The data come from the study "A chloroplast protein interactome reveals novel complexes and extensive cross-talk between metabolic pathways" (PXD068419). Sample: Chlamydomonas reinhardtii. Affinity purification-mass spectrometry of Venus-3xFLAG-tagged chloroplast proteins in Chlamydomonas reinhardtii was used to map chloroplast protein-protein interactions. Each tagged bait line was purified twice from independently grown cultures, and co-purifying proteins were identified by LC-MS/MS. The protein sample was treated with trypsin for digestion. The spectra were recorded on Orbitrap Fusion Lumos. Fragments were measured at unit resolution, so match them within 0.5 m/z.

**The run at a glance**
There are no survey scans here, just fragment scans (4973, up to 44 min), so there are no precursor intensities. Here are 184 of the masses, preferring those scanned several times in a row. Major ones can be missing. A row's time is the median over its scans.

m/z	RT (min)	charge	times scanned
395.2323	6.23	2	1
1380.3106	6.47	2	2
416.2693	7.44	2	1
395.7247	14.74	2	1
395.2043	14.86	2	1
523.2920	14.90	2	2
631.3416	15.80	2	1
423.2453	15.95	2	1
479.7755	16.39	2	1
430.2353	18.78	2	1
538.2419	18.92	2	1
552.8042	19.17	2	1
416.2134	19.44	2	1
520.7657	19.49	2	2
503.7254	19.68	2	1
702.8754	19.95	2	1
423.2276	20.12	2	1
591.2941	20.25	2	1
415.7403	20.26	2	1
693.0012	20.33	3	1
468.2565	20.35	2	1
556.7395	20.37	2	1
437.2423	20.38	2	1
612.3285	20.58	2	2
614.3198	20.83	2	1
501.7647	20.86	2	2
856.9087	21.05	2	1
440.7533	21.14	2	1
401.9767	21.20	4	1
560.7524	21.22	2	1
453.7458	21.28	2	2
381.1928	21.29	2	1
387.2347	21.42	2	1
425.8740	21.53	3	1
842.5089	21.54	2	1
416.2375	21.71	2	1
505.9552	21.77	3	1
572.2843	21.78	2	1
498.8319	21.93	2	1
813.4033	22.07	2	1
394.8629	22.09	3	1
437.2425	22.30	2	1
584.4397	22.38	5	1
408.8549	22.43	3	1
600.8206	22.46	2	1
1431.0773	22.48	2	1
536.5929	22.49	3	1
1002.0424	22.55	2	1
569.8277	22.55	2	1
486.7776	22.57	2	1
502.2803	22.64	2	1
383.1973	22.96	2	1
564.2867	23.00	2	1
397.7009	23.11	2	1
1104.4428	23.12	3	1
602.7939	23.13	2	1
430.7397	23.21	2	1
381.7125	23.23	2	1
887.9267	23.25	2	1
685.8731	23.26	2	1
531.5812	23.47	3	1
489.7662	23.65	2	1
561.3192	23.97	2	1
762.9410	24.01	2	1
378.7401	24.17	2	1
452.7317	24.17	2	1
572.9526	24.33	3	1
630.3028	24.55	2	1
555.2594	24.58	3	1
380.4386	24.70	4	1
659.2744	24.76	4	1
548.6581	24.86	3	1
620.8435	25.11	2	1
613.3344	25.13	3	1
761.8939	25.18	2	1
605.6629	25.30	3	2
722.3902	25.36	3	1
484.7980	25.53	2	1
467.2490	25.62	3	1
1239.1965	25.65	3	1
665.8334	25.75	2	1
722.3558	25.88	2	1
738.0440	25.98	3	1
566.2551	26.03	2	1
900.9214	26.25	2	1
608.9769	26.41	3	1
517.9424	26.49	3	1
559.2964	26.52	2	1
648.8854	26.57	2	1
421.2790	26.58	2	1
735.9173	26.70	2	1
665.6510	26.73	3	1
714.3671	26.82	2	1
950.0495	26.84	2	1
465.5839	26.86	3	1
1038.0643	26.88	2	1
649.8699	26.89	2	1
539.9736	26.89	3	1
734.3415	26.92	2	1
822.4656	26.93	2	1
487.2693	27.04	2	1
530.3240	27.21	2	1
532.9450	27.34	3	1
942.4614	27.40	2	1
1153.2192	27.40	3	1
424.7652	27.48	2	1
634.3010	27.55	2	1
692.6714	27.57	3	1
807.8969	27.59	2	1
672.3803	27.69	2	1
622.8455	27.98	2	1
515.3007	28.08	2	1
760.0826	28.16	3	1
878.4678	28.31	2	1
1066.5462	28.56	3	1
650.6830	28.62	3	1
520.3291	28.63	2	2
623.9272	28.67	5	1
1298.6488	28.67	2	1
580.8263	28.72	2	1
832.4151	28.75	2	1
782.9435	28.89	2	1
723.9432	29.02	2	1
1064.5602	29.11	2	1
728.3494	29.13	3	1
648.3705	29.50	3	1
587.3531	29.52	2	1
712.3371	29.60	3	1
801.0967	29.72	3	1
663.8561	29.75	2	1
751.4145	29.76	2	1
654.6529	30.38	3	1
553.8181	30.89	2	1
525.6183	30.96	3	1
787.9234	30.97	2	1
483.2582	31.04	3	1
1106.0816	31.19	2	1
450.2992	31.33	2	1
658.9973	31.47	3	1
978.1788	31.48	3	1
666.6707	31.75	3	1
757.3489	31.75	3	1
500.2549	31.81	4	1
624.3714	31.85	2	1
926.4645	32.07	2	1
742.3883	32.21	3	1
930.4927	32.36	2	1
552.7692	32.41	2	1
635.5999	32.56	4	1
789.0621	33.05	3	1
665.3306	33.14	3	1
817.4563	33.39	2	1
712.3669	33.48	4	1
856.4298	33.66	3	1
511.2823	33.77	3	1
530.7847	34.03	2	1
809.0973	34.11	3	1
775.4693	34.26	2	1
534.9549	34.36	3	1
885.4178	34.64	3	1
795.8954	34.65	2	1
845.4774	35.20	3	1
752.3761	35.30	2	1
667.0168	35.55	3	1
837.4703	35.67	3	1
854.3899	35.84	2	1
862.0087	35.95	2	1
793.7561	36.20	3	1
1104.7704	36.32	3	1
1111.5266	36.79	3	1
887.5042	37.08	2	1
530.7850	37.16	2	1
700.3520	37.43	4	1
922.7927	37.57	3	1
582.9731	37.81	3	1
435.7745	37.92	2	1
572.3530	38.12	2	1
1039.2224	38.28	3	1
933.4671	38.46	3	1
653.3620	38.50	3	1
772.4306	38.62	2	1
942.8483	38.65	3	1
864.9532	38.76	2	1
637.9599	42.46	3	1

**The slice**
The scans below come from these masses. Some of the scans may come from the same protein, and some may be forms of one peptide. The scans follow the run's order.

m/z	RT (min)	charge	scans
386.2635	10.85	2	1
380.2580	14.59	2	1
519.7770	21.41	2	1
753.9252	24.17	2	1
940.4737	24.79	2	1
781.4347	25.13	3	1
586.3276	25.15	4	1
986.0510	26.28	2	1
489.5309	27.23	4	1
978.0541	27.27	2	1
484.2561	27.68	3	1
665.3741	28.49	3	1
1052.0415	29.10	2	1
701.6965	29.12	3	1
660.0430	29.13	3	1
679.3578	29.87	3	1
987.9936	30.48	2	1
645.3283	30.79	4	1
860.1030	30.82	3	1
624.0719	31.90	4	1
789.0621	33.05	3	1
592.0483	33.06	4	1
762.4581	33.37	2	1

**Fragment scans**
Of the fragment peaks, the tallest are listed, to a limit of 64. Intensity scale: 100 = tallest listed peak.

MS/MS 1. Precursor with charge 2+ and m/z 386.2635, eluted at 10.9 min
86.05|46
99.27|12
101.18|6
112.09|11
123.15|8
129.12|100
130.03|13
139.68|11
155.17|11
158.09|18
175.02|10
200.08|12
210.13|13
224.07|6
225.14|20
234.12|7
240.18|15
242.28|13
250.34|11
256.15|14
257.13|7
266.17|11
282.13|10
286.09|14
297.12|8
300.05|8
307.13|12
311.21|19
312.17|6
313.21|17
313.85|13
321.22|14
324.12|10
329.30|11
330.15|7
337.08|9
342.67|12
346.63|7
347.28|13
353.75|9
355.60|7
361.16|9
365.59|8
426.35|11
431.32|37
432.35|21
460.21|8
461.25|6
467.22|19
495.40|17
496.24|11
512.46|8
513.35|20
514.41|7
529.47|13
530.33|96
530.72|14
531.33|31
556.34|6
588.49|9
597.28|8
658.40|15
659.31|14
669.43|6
Putative peptide: no peptide assigned

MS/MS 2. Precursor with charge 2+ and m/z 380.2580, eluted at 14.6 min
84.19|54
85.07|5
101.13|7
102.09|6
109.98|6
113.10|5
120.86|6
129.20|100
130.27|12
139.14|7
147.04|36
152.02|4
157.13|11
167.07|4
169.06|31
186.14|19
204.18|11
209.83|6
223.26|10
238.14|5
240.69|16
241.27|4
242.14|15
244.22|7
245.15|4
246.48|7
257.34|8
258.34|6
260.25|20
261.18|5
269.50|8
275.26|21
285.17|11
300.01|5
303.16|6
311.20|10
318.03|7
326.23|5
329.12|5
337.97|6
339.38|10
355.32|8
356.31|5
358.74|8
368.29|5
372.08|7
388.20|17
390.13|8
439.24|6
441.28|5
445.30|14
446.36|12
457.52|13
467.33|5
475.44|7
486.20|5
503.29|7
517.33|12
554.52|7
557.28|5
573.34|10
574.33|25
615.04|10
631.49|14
Putative peptide: KGVSLKK
Assignment confidence: firm
Source protein: Nucleoplasmin-like domain-containing protein (CHLRE_12g551050v5, A0A2K3D658)
Fragment matches: 147.04 (y1); 275.26 (y2); 388.20 (y3); 475.44 (y4); 574.33 (y5); 631.49 (y6); 186.14 (b2); 285.17 (b3); 129.20 (y1-H2O); 169.06 (b2-NH3); 467.33 (b5-H2O); 101.13 (a1); 257.34 (a3 or y2-H2O)

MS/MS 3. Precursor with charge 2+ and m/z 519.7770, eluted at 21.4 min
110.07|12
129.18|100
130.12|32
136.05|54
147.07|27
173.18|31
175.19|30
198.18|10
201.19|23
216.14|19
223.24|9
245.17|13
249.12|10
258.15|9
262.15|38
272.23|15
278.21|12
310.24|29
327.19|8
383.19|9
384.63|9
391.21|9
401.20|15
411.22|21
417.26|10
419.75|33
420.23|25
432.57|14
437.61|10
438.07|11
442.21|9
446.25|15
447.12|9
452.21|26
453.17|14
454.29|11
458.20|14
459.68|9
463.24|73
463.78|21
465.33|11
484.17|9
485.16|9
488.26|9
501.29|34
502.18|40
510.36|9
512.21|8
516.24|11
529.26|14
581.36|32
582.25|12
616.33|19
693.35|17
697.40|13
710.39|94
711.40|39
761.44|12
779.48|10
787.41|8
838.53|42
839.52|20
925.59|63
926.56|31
Putative peptide: ISKEEAAYK
Assignment confidence: firm
Source protein: 40S ribosomal protein S4 (CHLRE_06g308250v5, A8IMP6)
Fragment matches: 147.07 (y1); 310.24 (y2); 452.21 (y4); 581.36 (y5); 710.39 (y6); 838.53 (y7); 419.75 (y7²⁺); 925.59 (y8); 463.24 (y8²⁺); 201.19 (b2); 129.18 (y1-H2O); 693.35 (y6-NH3); 173.18 (a2); 136.05 (imm(Y)); 582.25 (y5+i); 711.40 (y6+i); 839.52 (y7+i); 926.56 (y8+i)

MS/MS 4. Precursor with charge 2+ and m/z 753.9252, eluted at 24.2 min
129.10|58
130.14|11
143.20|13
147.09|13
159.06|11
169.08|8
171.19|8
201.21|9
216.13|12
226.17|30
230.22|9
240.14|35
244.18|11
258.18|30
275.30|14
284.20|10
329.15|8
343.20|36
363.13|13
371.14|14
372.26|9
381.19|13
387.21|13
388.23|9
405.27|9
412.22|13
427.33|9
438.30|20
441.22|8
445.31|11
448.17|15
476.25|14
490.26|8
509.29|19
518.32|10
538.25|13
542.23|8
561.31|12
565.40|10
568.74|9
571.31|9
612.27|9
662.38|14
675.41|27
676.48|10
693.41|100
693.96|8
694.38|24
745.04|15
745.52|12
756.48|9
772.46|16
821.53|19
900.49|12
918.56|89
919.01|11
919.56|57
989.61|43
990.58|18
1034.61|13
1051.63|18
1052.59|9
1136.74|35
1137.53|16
Putative peptide: LSGIFAPKPSAGPHK
Assignment confidence: firm
Source protein: 40S ribosomal protein S4 (CHLRE_06g308250v5, A8IMP6)
Fragment matches: 147.09 (y1); 284.20 (y2); 381.19 (y3); 438.30 (y4); 509.29 (y5); 693.41 (y7); 821.53 (y8); 918.56 (y9); 989.61 (y10); 1136.74 (y11); 201.21 (b2); 258.18 (b3); 371.14 (b4); 518.32 (b5); 129.10 (y1-H2O); 675.41 (y7-H2O); 240.14 (b3-H2O); 571.31 (b6-H2O); 1051.63 (b11-H2O); 230.22 (a3); 343.20 (a4); 490.26 (a5); 561.31 (a6); 745.04 (parent-H2O²⁺); 676.48 (y7-H2O+i); 990.58 (y10+i)

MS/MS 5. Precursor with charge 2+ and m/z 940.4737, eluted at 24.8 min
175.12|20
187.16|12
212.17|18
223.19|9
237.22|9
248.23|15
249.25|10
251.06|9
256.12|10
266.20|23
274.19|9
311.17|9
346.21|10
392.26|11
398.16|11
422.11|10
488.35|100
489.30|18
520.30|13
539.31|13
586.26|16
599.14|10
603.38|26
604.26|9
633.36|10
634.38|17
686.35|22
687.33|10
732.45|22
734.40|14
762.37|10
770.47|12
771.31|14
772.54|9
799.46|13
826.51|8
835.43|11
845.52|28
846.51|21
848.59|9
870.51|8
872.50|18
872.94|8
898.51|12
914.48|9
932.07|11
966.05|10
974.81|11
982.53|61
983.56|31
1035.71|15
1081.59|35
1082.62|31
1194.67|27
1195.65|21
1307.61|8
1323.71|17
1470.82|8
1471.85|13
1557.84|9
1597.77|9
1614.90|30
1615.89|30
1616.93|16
Putative peptide: HKGSFEIVHIEDAAGNR
Assignment confidence: firm
Source protein: 40S ribosomal protein S4 (CHLRE_06g308250v5, A8IMP6)
Fragment matches: 175.12 (y1); 346.21 (y3); 488.35 (y5); 603.38 (y6); 732.45 (y7); 845.52 (y8); 982.53 (y9); 1081.59 (y10); 1194.67 (y11); 1323.71 (y12); 1470.82 (y13); 1557.84 (y14); 1614.90 (y15); 266.20 (b2); 686.35 (b6); 799.46 (b7); 898.51 (b8); 1035.71 (b9); 586.26 (y6-NH3); 1597.77 (y15-NH3); 248.23 (b2-H2O); 392.26 (b4-H2O); 539.31 (b5-H2O); 870.51 (a8); 489.30 (y5+i); 604.26 (y6+i); 687.33 (b6+i); 983.56 (y9+i); 1195.65 (y11+i); 1615.89 (y15+i)

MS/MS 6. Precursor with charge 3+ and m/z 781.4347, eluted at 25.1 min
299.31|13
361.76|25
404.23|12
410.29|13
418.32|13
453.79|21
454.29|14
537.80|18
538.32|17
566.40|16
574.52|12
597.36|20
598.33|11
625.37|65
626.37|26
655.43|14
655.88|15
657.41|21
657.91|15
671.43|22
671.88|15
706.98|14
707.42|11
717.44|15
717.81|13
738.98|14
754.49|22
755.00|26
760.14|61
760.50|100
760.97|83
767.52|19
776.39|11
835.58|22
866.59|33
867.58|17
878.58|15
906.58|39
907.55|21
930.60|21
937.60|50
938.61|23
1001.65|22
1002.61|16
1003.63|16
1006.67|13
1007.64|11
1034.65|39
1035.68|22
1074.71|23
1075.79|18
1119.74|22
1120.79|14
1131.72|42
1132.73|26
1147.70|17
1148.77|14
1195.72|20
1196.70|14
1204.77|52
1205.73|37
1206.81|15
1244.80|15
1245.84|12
Putative peptide: SQRGPVPLAQLGHAVQRPVGM[Oxidation]K
Assignment confidence: good
Source protein: Nucleoplasmin-like domain-containing protein (CHLRE_12g551050v5, A0A2K3D658)
Fragment matches: 930.60 (y8); 1001.65 (y9); 1195.72 (y11); 754.49 (y14²⁺); 625.37 (b6); 361.76 (b7²⁺); 835.58 (b8); 418.32 (b8²⁺); 906.58 (b9); 453.79 (b9²⁺); 1034.65 (b10); 1147.70 (b11); 574.52 (b11²⁺); 1204.77 (b12); 671.43 (b13²⁺); 706.98 (b14²⁺); 878.58 (a9); 1006.67 (a10); 626.37 (b6+i); 907.55 (b9+i); 1002.61 (y9+i); 1035.68 (b10+i); 1148.77 (b11+i); 1196.70 (y11+i); 1205.73 (b12+i)

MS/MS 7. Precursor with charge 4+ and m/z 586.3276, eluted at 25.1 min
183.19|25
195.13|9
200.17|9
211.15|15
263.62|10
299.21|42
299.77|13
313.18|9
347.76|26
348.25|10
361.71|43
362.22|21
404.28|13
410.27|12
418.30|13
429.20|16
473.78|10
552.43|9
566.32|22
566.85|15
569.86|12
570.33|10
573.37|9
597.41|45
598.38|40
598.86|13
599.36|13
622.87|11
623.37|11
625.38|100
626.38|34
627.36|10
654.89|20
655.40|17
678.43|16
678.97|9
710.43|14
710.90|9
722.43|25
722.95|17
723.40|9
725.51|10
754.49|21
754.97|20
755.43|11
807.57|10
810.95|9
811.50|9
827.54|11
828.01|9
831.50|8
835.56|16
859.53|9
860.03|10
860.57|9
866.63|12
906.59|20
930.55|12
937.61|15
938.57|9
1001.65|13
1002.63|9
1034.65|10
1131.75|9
The same neutral mass as scan 6, at another charge and at about the same time. Recurring here: that scan's b7²⁺, b8, b8²⁺, b9, b10, y8, y9 and y14²⁺.
Putative peptide: SQRGPVPLAQLGHAVQRPVGM[Oxidation]K
Assignment confidence: firm
Source protein: Nucleoplasmin-like domain-containing protein (CHLRE_12g551050v5, A0A2K3D658)
Fragment matches: 831.50 (y7); 930.55 (y8); 1001.65 (y9); 569.86 (y10²⁺); 654.89 (y12²⁺); 754.49 (y14²⁺); 810.95 (y15²⁺); 859.53 (y16²⁺); 429.20 (b4); 625.38 (b6); 313.18 (b6²⁺); 722.43 (b7); 361.71 (b7²⁺); 835.56 (b8); 418.30 (b8²⁺); 906.59 (b9); 1034.65 (b10); 597.41 (a6); 626.38 (b6+i); 1002.63 (y9+i)

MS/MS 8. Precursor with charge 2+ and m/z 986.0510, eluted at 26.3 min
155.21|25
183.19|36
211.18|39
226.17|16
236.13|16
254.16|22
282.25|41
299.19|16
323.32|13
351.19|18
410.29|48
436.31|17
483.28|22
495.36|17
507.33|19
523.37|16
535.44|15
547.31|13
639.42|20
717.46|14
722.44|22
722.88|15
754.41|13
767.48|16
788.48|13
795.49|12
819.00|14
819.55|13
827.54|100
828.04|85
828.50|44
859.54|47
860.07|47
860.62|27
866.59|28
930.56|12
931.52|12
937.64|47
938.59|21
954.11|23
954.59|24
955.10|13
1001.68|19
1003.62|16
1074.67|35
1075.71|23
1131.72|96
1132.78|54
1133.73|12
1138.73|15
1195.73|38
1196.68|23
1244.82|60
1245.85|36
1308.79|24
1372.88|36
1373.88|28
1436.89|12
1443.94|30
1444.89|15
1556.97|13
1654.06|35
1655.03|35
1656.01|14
Compared with scan 7, this peptide measures about 371.19 Da lighter. Recurring here: that scan's y8, y9, y14²⁺ and y16²⁺. Shifted by that mass: scan 7's b6 to 254.16 (b3 here), b9 to 535.44 (b6 here).
Putative peptide: GPVPLAQLGHAVQRPVGM[Oxidation]K
Assignment confidence: good
Source protein: Nucleoplasmin-like domain-containing protein (CHLRE_12g551050v5, A0A2K3D658)
Fragment matches: 547.31 (y5); 930.56 (y8); 1001.68 (y9); 1138.73 (y10); 1195.73 (y11); 1308.79 (y12); 1436.89 (y13); 754.41 (y14²⁺); 859.54 (y16²⁺); 155.21 (b2); 254.16 (b3); 535.44 (b6); 236.13 (b3-H2O); 226.17 (a3); 323.32 (a4); 436.31 (a5); 507.33 (a6); 351.19 (y3 or b4); 1196.68 (y11+i)

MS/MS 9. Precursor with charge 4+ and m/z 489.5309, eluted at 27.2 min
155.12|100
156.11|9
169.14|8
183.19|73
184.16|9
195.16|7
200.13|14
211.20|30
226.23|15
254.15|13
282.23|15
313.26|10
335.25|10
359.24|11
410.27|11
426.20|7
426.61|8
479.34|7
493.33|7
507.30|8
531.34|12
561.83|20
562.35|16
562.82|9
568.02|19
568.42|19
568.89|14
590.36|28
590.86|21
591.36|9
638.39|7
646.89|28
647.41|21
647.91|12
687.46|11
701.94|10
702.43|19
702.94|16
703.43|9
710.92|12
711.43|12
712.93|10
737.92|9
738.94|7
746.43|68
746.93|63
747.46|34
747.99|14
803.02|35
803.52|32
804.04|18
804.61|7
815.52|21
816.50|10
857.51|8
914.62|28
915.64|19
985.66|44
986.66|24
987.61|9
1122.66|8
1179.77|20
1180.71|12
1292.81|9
Against scan 8, this peptide measures about 15.99 Da lighter. The peaks in common include scan 8's b2 and b3. Shifted by that mass: that scan's y5 to 531.34, y8 to 914.62, y9 to 985.66, y10 to 1122.66, y11 to 1179.77.
Putative peptide: GPVPLAQLGHAVQRPVGMK
Assignment confidence: firm
Source protein: Nucleoplasmin-like domain-containing protein (CHLRE_12g551050v5, A0A2K3D658)
Fragment matches: 335.25 (y3); 531.34 (y5); 687.46 (y6); 815.52 (y7); 914.62 (y8); 985.66 (y9); 493.33 (y9²⁺); 1122.66 (y10); 1179.77 (y11); 590.36 (y11²⁺); 1292.81 (y12); 646.89 (y12²⁺); 710.92 (y13²⁺); 746.43 (y14²⁺); 803.02 (y15²⁺); 568.42 (y16³⁺); 155.12 (b2); 254.15 (b3); 712.93 (b14²⁺); 226.23 (a3); 561.83 (y10²⁺ or b12-H2O²⁺); 816.50 (y7+i); 915.64 (y8+i); 986.66 (y9+i); 1180.71 (y11+i)

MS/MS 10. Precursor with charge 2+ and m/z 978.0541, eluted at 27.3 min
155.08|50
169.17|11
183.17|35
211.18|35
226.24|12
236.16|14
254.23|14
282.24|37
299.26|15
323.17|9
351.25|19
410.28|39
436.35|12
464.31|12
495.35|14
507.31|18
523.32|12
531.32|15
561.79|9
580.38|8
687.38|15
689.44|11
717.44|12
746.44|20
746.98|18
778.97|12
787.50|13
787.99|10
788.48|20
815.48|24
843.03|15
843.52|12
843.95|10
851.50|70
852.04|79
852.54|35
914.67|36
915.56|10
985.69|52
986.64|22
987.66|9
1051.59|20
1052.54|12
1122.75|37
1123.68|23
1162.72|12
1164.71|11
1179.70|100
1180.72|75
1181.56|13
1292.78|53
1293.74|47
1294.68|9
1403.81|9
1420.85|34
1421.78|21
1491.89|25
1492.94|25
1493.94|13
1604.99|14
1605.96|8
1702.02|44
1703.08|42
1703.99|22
The same neutral mass as scan 9, at another charge and at about the same time. The peaks in common include scan 9's y6, y7, y8, y9, y10, y11, y12 and y14²⁺.
Putative peptide: GPVPLAQLGHAVQRPVGMK
Assignment confidence: firm
Source protein: Nucleoplasmin-like domain-containing protein (CHLRE_12g551050v5, A0A2K3D658)
Fragment matches: 531.32 (y5); 687.38 (y6); 815.48 (y7); 914.67 (y8); 985.69 (y9); 1122.75 (y10); 1179.70 (y11); 1292.78 (y12); 1420.85 (y13); 1491.89 (y14); 746.44 (y14²⁺); 1604.99 (y15); 1702.02 (y16); 851.50 (y16²⁺); 155.08 (b2); 254.23 (b3); 351.25 (b4); 464.31 (b5); 1162.72 (y11-NH3); 1403.81 (y13-NH3); 236.16 (b3-H2O); 226.24 (a3); 323.17 (a4); 436.35 (a5); 507.31 (a6); 561.79 (y10²⁺ or b12-H2O²⁺); 915.56 (y8+i); 986.64 (y9+i); 1180.72 (y11+i); 1293.74 (y12+i); 1421.78 (y13+i); 1492.94 (y14+i); 1605.96 (y15+i); 1703.08 (y16+i)

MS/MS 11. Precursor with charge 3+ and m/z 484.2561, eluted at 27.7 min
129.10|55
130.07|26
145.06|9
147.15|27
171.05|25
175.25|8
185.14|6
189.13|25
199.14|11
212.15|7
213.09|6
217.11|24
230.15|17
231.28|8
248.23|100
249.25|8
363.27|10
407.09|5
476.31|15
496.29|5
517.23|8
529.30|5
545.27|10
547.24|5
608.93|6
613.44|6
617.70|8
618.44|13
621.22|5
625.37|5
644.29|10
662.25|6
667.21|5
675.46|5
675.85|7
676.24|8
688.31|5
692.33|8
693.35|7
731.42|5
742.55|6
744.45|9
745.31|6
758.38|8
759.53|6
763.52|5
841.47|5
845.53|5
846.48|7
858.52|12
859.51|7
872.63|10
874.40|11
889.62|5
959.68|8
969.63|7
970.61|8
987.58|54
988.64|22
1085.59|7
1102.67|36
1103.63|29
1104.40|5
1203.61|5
Putative peptide: TDENFRLVLDTK
Assignment confidence: firm
Source protein: 40S ribosomal protein S4 (CHLRE_06g308250v5, A8IMP6)
Fragment matches: 147.15 (y1); 248.23 (y2); 363.27 (y3); 476.31 (y4); 688.31 (y6); 496.29 (y8²⁺); 675.46 (y11²⁺); 217.11 (b2); 763.52 (b6); 545.27 (b9²⁺); 1203.61 (b10); 129.10 (y1-H2O); 230.15 (y2-H2O); 608.93 (y10-H2O²⁺); 199.14 (b2-H2O); 858.52 (b7-H2O); 189.13 (a2); 644.29 (b11-H2O²⁺ or b11-NH3²⁺); 859.51 (b7-H2O+i)

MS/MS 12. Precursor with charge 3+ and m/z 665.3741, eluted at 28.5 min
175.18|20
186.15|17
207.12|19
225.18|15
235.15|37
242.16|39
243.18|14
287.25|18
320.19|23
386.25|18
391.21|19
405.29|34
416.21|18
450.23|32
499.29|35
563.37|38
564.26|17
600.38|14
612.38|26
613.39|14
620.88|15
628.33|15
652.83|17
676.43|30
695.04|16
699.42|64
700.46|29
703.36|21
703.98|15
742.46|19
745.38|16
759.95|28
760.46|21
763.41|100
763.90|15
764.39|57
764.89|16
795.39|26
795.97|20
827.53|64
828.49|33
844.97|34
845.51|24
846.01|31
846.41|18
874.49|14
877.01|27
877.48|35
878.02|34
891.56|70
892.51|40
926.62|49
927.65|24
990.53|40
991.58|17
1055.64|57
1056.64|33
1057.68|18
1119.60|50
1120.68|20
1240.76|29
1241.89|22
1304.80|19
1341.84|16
Putative peptide: LKYALTGKEVQSILM[Oxidation]QR
Assignment confidence: firm
Source protein: 40S ribosomal protein S4 (CHLRE_06g308250v5, A8IMP6)
Fragment matches: 175.18 (y1); 450.23 (y3); 563.37 (y4); 676.43 (y5); 763.41 (y6); 891.56 (y7); 990.53 (y8); 1119.60 (y9); 1304.80 (y11); 652.83 (y11²⁺); 703.36 (y12²⁺); 759.95 (y13²⁺); 795.39 (y14²⁺); 877.01 (y15²⁺); 242.16 (b2); 405.29 (b3); 745.38 (y6-H2O); 874.49 (y7-NH3); 225.18 (b2-NH3); 564.26 (y4+i); 892.51 (y7+i); 991.58 (y8+i); 1120.68 (y9+i)

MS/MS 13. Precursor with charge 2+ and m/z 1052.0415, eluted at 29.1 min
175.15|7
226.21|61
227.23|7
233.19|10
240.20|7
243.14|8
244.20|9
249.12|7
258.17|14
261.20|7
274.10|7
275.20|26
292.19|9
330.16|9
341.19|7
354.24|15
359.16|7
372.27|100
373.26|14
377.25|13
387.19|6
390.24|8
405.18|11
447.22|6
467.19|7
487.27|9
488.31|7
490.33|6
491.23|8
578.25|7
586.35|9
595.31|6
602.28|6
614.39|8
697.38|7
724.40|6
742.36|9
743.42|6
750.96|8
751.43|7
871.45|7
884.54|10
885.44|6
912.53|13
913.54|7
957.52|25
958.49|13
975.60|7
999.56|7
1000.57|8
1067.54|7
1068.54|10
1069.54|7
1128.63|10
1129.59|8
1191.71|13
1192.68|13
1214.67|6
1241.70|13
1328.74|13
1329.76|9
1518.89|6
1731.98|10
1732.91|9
Putative peptide: LGSFLEQHSELFEVDPKK
Assignment confidence: firm
Source protein: Nucleoplasmin-like domain-containing protein (CHLRE_12g551050v5, A0A2K3D658)
Fragment matches: 275.20 (y2); 372.27 (y3); 487.27 (y4); 586.35 (y5); 975.60 (y8); 1191.71 (y10); 1328.74 (y11); 258.17 (b3); 405.18 (b4); 912.53 (b8); 999.56 (b9); 1128.63 (b10); 1241.70 (b11); 1731.98 (b15); 354.24 (y3-H2O); 697.38 (y6-H2O); 957.52 (y8-H2O); 240.20 (b3-H2O); 387.19 (b4-H2O); 377.25 (a4); 490.33 (a5); 884.54 (a8); 373.26 (y3+i); 913.54 (b8+i); 958.49 (y8-H2O+i); 1129.59 (b10+i); 1329.76 (y11+i); 1732.91 (b15+i)

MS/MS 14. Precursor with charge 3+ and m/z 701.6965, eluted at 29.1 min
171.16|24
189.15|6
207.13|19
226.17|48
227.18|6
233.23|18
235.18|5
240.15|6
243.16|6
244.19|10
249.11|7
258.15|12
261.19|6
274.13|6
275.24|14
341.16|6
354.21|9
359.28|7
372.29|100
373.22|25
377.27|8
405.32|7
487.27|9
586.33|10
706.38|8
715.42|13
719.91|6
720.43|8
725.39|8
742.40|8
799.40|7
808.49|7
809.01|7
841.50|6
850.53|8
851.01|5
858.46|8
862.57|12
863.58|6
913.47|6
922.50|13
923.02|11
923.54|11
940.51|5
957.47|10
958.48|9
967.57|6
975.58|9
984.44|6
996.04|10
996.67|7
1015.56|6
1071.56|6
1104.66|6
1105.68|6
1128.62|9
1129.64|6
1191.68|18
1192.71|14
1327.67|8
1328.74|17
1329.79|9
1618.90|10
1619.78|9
The same neutral mass as scan 13, in a different charge state and at about the same time. Shared peaks include that scan's b10, y2, y3, y4, y5, y8, y10 and y11.
Putative peptide: LGSFLEQHSELFEVDPKK
Assignment confidence: firm
Source protein: Nucleoplasmin-like domain-containing protein (CHLRE_12g551050v5, A0A2K3D658)
Fragment matches: 275.24 (y2); 372.29 (y3); 487.27 (y4); 244.19 (y4²⁺); 586.33 (y5); 715.42 (y6); 862.57 (y7); 975.58 (y8); 1104.66 (y9); 1191.68 (y10); 1328.74 (y11); 171.16 (b2); 258.15 (b3); 405.32 (b4); 1128.62 (b10); 809.01 (b14²⁺); 354.21 (y3-H2O); 719.91 (y12-H2O²⁺); 240.15 (b3-H2O); 377.27 (a4); 373.22 (y3+i); 863.58 (y7+i); 1129.64 (b10+i); 1192.71 (y10+i); 1329.79 (y11+i)

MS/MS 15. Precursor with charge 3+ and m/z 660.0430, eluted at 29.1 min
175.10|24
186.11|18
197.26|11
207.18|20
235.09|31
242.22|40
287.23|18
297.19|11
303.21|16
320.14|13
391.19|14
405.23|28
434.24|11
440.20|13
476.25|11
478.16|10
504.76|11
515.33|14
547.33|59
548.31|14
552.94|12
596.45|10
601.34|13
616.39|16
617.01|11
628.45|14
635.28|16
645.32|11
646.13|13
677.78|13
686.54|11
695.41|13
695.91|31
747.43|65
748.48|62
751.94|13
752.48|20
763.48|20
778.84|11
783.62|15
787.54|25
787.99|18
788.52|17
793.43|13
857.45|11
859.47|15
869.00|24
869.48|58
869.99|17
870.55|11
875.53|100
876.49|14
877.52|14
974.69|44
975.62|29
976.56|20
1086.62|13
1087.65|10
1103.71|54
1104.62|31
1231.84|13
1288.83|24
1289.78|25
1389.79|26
Relative to scan 12, this peptide measures about 15.99 Da lighter. The peaks in common include scan 12's b2, b3 and y1. Shifted by that mass: scan 12's y3 to 434.24, y4 to 547.33, y7 to 875.53, y8 to 974.69, y11 to 1288.83.
Putative peptide: LKYALTGKEVQSILMQR
Assignment confidence: firm
Source protein: 40S ribosomal protein S4 (CHLRE_06g308250v5, A8IMP6)
Fragment matches: 175.10 (y1); 303.21 (y2); 434.24 (y3); 547.33 (y4); 875.53 (y7); 974.69 (y8); 1288.83 (y11); 645.32 (y11²⁺); 1389.79 (y12); 695.41 (y12²⁺); 751.94 (y13²⁺); 787.54 (y14²⁺); 869.00 (y15²⁺); 242.22 (b2); 405.23 (b3); 476.25 (b4); 686.54 (y12-H2O²⁺); 616.39 (y10²⁺ or b11²⁺); 747.43 (y6 or b7); 1086.62 (y9-NH3 or b10-NH3); 1103.71 (b10 or y9); 1231.84 (y10 or b11); 548.31 (y4+i); 876.49 (y7+i); 975.62 (y8+i)

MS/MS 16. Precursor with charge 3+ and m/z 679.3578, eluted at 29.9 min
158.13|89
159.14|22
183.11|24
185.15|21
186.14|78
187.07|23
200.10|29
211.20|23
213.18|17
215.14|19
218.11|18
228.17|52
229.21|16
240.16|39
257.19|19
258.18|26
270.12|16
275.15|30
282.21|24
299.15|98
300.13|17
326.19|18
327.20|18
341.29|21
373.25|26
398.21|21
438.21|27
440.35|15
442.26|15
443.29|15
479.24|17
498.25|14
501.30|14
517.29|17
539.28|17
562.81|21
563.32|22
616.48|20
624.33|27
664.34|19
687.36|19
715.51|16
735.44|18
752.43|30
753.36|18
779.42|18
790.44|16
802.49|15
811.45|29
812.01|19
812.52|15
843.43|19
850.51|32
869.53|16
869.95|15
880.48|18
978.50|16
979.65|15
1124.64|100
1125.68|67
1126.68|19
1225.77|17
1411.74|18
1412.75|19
Putative peptide: NAIVQVDATPFKQWYQK
Assignment confidence: firm
Source protein: 40S ribosomal protein S8 (CHLRE_06g272800v5, A8HVQ1)
Fragment matches: 275.15 (y2); 438.21 (y3); 624.33 (y4); 752.43 (y5); 880.48 (y6); 1124.64 (y8); 562.81 (y8²⁺); 1225.77 (y9); 1411.74 (y11); 869.53 (y14²⁺); 186.14 (b2); 299.15 (b3); 398.21 (b4); 811.45 (b8); 1412.75 (b13); 257.19 (y2-H2O); 258.18 (y2-NH3); 282.21 (b3-NH3); 158.13 (a2); 159.14 (imm(W)); 753.36 (y5+i); 1125.68 (y8+i)

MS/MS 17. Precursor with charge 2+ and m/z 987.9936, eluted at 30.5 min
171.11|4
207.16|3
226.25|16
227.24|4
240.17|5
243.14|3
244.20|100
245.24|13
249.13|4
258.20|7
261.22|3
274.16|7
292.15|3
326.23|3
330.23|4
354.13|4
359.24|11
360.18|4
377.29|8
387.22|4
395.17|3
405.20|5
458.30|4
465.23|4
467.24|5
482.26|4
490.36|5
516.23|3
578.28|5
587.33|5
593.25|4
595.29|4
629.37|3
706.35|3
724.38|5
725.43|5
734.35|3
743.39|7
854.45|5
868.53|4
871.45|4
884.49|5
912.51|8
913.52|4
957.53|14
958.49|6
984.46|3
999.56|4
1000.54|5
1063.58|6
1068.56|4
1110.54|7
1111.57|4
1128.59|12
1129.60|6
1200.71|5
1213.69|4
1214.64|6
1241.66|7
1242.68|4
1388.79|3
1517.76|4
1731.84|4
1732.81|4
Against scan 14, this peptide measures about 128.10 Da lighter. Recurring here: scan 14's b2, b3, b4 and b10. Moved by the same mass: scan 14's y3 to 244.20 (y2 here), y4 to 359.24 (y3 here), y5 to 458.30 (y4 here), y6 to 587.33 (y5 here), y7 to 734.35 (y6 here).
Putative peptide: LGSFLEQHSELFEVDPK
Assignment confidence: firm
Source protein: Nucleoplasmin-like domain-containing protein (CHLRE_12g551050v5, A0A2K3D658)
Fragment matches: 244.20 (y2); 359.24 (y3); 458.30 (y4); 587.33 (y5); 734.35 (y6); 1063.58 (y9); 1200.71 (y10); 171.11 (b2); 258.20 (b3); 405.20 (b4); 912.51 (b8); 999.56 (b9); 1128.59 (b10); 1241.66 (b11); 1388.79 (b12); 1517.76 (b13); 1731.84 (b15); 226.25 (y2-H2O); 240.17 (b3-H2O); 387.22 (b4-H2O); 629.37 (b6-H2O); 1110.54 (b10-H2O); 377.29 (a4); 490.36 (a5); 884.49 (a8); 1213.69 (a11); 360.18 (y3+i); 913.52 (b8+i); 1129.60 (b10+i); 1242.68 (b11+i); 1732.81 (b15+i)

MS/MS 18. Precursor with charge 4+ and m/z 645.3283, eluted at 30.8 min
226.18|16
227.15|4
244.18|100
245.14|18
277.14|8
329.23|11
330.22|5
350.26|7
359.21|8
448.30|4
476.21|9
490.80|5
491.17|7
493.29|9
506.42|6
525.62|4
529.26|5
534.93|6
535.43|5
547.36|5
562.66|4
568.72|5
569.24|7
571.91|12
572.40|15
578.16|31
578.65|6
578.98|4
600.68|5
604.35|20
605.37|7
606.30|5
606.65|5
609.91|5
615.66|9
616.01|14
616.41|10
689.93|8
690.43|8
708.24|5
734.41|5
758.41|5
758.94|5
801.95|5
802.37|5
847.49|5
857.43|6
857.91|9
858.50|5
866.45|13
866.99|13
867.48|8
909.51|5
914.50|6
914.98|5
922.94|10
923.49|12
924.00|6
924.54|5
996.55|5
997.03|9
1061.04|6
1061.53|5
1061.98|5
Relative to scan 17, this peptide measures about 603.31 Da heavier. The peaks in common include that scan's y2, y3 and y6.
Putative peptide: GRDFKLGSFLEQHSELFEVDPK
Assignment confidence: firm
Source protein: Nucleoplasmin-like domain-containing protein (CHLRE_12g551050v5, A0A2K3D658)
Fragment matches: 244.18 (y2); 359.21 (y3); 734.41 (y6); 847.49 (y7); 329.23 (b3); 476.21 (b4); 604.35 (b5); 689.93 (b12²⁺); 758.41 (b13²⁺); 801.95 (b14²⁺); 866.45 (b15²⁺); 578.16 (b15³⁺); 996.55 (b17²⁺); 1061.04 (b18²⁺); 226.18 (y2-H2O); 857.91 (b15-NH3²⁺ or b15-H2O²⁺); 605.37 (b5+i)

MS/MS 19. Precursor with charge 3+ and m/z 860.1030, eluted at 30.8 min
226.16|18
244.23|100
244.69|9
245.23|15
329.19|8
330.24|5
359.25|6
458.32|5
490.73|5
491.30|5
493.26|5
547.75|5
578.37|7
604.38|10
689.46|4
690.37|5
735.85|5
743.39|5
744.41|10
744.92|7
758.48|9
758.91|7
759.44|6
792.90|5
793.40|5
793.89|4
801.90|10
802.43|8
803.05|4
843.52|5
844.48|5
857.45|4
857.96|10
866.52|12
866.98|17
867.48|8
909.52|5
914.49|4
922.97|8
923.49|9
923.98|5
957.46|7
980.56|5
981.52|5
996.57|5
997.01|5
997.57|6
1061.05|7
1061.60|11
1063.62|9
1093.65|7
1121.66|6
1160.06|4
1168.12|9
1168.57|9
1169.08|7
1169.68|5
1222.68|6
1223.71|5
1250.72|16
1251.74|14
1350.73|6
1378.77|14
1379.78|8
The same neutral mass as scan 18, at another charge and at about the same time. The peaks in common include scan 18's b5, b13²⁺, b14²⁺, b15²⁺, b17²⁺, b18²⁺, y2 and y3.
Putative peptide: GRDFKLGSFLEQHSELFEVDPK
Assignment confidence: firm
Source protein: Nucleoplasmin-like domain-containing protein (CHLRE_12g551050v5, A0A2K3D658)
Fragment matches: 244.23 (y2); 359.25 (y3); 458.32 (y4); 1063.62 (y9); 329.19 (b3); 604.38 (b5); 1121.66 (b10); 1250.72 (b11); 1378.77 (b12); 758.48 (b13²⁺); 801.90 (b14²⁺); 866.52 (b15²⁺); 996.57 (b17²⁺); 1061.05 (b18²⁺); 1168.12 (b20²⁺); 226.16 (y2-H2O); 843.52 (b8-H2O); 792.90 (b14-H2O²⁺); 857.45 (b15-H2O²⁺); 980.56 (a9); 1093.65 (a10); 1251.74 (b11+i); 1379.78 (b12+i)

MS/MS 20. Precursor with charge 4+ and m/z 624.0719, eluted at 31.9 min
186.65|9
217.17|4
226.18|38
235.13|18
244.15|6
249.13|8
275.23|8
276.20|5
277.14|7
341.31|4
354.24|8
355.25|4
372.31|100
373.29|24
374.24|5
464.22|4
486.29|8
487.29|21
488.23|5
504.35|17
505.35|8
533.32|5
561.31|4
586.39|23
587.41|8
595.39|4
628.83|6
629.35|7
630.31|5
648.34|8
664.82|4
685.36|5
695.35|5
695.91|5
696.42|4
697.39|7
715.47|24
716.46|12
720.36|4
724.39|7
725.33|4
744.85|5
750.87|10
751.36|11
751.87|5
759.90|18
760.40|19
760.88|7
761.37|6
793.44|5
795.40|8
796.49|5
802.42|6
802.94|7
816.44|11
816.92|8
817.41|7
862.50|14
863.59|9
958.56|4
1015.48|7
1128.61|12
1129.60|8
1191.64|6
Against scan 13, the neutral mass is about 390.19 Da heavier. The peaks in common include that scan's y2, y3, y4, y5 and y10. Moved by the same mass: scan 13's b3 to 648.34 (b6 here), b4 to 795.40 (b7 here).
Putative peptide: DFKLGSFLEQHSELFEVDPKK
Assignment confidence: firm
Source protein: Nucleoplasmin-like domain-containing protein (CHLRE_12g551050v5, A0A2K3D658)
Fragment matches: 275.23 (y2); 372.31 (y3); 186.65 (y3²⁺); 487.29 (y4); 586.39 (y5); 715.47 (y6); 862.50 (y7); 1191.64 (y10); 664.82 (y11²⁺); 504.35 (b4); 561.31 (b5); 648.34 (b6); 795.40 (b7); 695.35 (b12²⁺); 759.90 (b13²⁺); 816.44 (b14²⁺); 354.24 (y3-H2O); 697.39 (y6-H2O); 750.87 (b13-H2O²⁺); 235.13 (a2); 533.32 (a5); 373.29 (y3+i); 488.23 (y4+i); 716.46 (y6+i); 796.49 (b7+i); 863.59 (y7+i)

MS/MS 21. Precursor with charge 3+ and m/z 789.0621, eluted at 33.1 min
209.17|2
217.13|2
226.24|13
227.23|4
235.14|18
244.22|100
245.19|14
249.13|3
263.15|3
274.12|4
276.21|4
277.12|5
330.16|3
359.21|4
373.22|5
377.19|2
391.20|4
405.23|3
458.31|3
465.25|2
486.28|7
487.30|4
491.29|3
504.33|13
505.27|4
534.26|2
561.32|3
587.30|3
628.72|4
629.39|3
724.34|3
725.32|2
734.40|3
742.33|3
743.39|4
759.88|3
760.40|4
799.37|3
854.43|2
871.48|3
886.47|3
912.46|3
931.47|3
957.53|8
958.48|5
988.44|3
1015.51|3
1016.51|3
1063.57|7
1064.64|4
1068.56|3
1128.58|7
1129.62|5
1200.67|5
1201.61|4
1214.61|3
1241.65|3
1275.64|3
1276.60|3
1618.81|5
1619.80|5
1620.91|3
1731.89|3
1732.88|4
Relative to scan 20, this peptide measures about 128.09 Da lighter. Shared peaks include scan 20's b4, b5 and b13²⁺. Moved by the same mass: that scan's y3 to 244.22 (y2 here), y4 to 359.21 (y3 here), y5 to 458.31 (y4 here), y6 to 587.30 (y5 here), y7 to 734.40 (y6 here).
Putative peptide: DFKLGSFLEQHSELFEVDPK
Assignment confidence: firm
Source protein: Nucleoplasmin-like domain-containing protein (CHLRE_12g551050v5, A0A2K3D658)
Fragment matches: 244.22 (y2); 359.21 (y3); 458.31 (y4); 587.30 (y5); 734.40 (y6); 1063.57 (y9); 1200.67 (y10); 931.47 (y16²⁺); 263.15 (b2); 391.20 (b3); 504.33 (b4); 561.32 (b5); 759.88 (b13²⁺); 226.24 (y2-H2O); 373.22 (b3-H2O); 486.28 (b4-H2O); 235.14 (a2); 505.27 (b4+i); 1064.64 (y9+i); 1201.61 (y10+i)

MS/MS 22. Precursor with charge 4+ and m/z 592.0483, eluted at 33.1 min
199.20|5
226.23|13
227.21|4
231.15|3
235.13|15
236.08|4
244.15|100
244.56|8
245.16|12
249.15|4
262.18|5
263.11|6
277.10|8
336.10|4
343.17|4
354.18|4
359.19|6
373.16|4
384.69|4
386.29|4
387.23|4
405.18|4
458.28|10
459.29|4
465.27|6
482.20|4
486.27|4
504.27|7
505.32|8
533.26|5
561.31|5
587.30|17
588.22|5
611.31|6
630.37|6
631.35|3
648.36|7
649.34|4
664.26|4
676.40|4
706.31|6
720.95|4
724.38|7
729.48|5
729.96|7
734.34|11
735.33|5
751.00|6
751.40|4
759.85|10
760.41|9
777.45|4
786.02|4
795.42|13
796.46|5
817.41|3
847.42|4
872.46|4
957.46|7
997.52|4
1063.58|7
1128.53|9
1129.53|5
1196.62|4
Same neutral mass as scan 21, in a different charge state and at about the same time. Shared peaks include that scan's b5, b13²⁺, y2, y3, y4, y5, y6 and y9.
Putative peptide: DFKLGSFLEQHSELFEVDPK
Assignment confidence: firm
Source protein: Nucleoplasmin-like domain-containing protein (CHLRE_12g551050v5, A0A2K3D658)
Fragment matches: 244.15 (y2); 359.19 (y3); 458.28 (y4); 587.30 (y5); 734.34 (y6); 847.42 (y7); 1063.58 (y9); 729.48 (y12²⁺); 786.02 (y13²⁺); 263.11 (b2); 504.27 (b4); 561.31 (b5); 648.36 (b6); 795.42 (b7); 759.85 (b13²⁺); 226.23 (y2-H2O); 373.16 (b3-H2O); 486.27 (b4-H2O); 630.37 (b6-H2O); 235.13 (a2); 459.29 (y4+i); 588.22 (y5+i); 649.34 (b6+i); 735.33 (y6+i); 796.46 (b7+i)

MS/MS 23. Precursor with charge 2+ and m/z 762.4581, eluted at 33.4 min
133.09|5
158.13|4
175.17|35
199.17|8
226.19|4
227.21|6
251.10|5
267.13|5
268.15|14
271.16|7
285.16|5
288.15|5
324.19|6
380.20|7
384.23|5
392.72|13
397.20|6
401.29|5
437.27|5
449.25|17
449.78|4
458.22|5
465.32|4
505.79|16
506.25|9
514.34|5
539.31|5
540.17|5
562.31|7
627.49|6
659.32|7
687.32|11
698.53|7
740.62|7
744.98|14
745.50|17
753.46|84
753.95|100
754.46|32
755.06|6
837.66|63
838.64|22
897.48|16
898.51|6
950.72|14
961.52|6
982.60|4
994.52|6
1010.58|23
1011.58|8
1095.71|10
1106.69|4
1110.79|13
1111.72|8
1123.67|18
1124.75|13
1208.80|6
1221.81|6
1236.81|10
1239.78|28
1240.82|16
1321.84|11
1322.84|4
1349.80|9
Putative peptide: QREC[Carbamidomethyl]LPLLLILR
Assignment confidence: firm
Source protein: 40S ribosomal protein S4 (CHLRE_06g308250v5, A8IMP6)
Fragment matches: 175.17 (y1); 288.15 (y2); 401.29 (y3); 514.34 (y4); 627.49 (y5); 740.62 (y6); 837.66 (y7); 950.72 (y8); 1110.79 (y9); 1239.78 (y10); 698.53 (y11²⁺); 285.16 (b2); 687.32 (b5); 392.72 (b6²⁺); 897.48 (b7); 449.25 (b7²⁺); 1010.58 (b8); 505.79 (b8²⁺); 1123.67 (b9); 1236.81 (b10); 1349.80 (b11); 158.13 (y1-NH3); 271.16 (y2-NH3); 1221.81 (y10-H2O); 267.13 (b2-H2O); 268.15 (b2-NH3); 397.20 (b3-NH3); 1106.69 (b9-NH3); 659.32 (a5); 982.60 (a8); 1095.71 (a9); 1208.80 (a10); 1321.84 (a11); 753.95 (parent-H2O²⁺); 838.64 (y7+i); 898.51 (b7+i); 1011.58 (b8+i); 1111.72 (y9+i); 1124.75 (b9+i); 1240.82 (y10+i)

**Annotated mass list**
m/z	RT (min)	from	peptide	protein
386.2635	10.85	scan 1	unknown	-
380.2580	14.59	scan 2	KGVSLKK	Nucleoplasmin-like domain-containing protein (A0A2K3D658)
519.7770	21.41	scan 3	ISKEEAAYK	40S ribosomal protein S4 (A8IMP6)
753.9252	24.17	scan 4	LSGIFAPKPSAGPHK	40S ribosomal protein S4 (A8IMP6)
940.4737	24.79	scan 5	HKGSFEIVHIEDAAGNR	40S ribosomal protein S4 (A8IMP6)
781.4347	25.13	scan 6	SQRGPVPLAQLGHAVQRPVGM[Oxidation]K	Nucleoplasmin-like domain-containing protein (A0A2K3D658)
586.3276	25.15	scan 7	SQRGPVPLAQLGHAVQRPVGM[Oxidation]K	Nucleoplasmin-like domain-containing protein (A0A2K3D658)
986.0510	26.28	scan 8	GPVPLAQLGHAVQRPVGM[Oxidation]K	Nucleoplasmin-like domain-containing protein (A0A2K3D658)
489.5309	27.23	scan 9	GPVPLAQLGHAVQRPVGMK	Nucleoplasmin-like domain-containing protein (A0A2K3D658)
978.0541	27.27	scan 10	GPVPLAQLGHAVQRPVGMK	Nucleoplasmin-like domain-containing protein (A0A2K3D658)
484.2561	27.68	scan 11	TDENFRLVLDTK	40S ribosomal protein S4 (A8IMP6)
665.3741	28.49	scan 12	LKYALTGKEVQSILM[Oxidation]QR	40S ribosomal protein S4 (A8IMP6)
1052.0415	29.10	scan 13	LGSFLEQHSELFEVDPKK	Nucleoplasmin-like domain-containing protein (A0A2K3D658)
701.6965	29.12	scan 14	LGSFLEQHSELFEVDPKK	Nucleoplasmin-like domain-containing protein (A0A2K3D658)
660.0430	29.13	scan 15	LKYALTGKEVQSILMQR	40S ribosomal protein S4 (A8IMP6)
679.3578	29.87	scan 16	NAIVQVDATPFKQWYQK	40S ribosomal protein S8 (A8HVQ1)
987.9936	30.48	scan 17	LGSFLEQHSELFEVDPK	Nucleoplasmin-like domain-containing protein (A0A2K3D658)
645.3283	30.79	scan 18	GRDFKLGSFLEQHSELFEVDPK	Nucleoplasmin-like domain-containing protein (A0A2K3D658)
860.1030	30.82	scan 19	GRDFKLGSFLEQHSELFEVDPK	Nucleoplasmin-like domain-containing protein (A0A2K3D658)
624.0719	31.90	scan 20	DFKLGSFLEQHSELFEVDPKK	Nucleoplasmin-like domain-containing protein (A0A2K3D658)
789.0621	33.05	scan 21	DFKLGSFLEQHSELFEVDPK	Nucleoplasmin-like domain-containing protein (A0A2K3D658)
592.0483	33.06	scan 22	DFKLGSFLEQHSELFEVDPK	Nucleoplasmin-like domain-containing protein (A0A2K3D658)
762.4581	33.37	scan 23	QREC[Carbamidomethyl]LPLLLILR	40S ribosomal protein S4 (A8IMP6)

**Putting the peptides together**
- Scans 2, 6, 7, 8, 9, 10, 13, 14, 17, 18, 19, 20, 21 and 22: 8 peptides of Nucleoplasmin-like domain-containing protein (CHLRE_12g551050v5, A0A2K3D658). These scans cover residues 326-376 of its 382 residues.
- Scans 3, 4, 5, 11, 12, 15 and 23: 6 peptides of 40S ribosomal protein S4 (CHLRE_06g308250v5, A8IMP6). These scans cover residues 23-49, 52-68, 95-106, 114-122 and 201-217 of its 261 residues.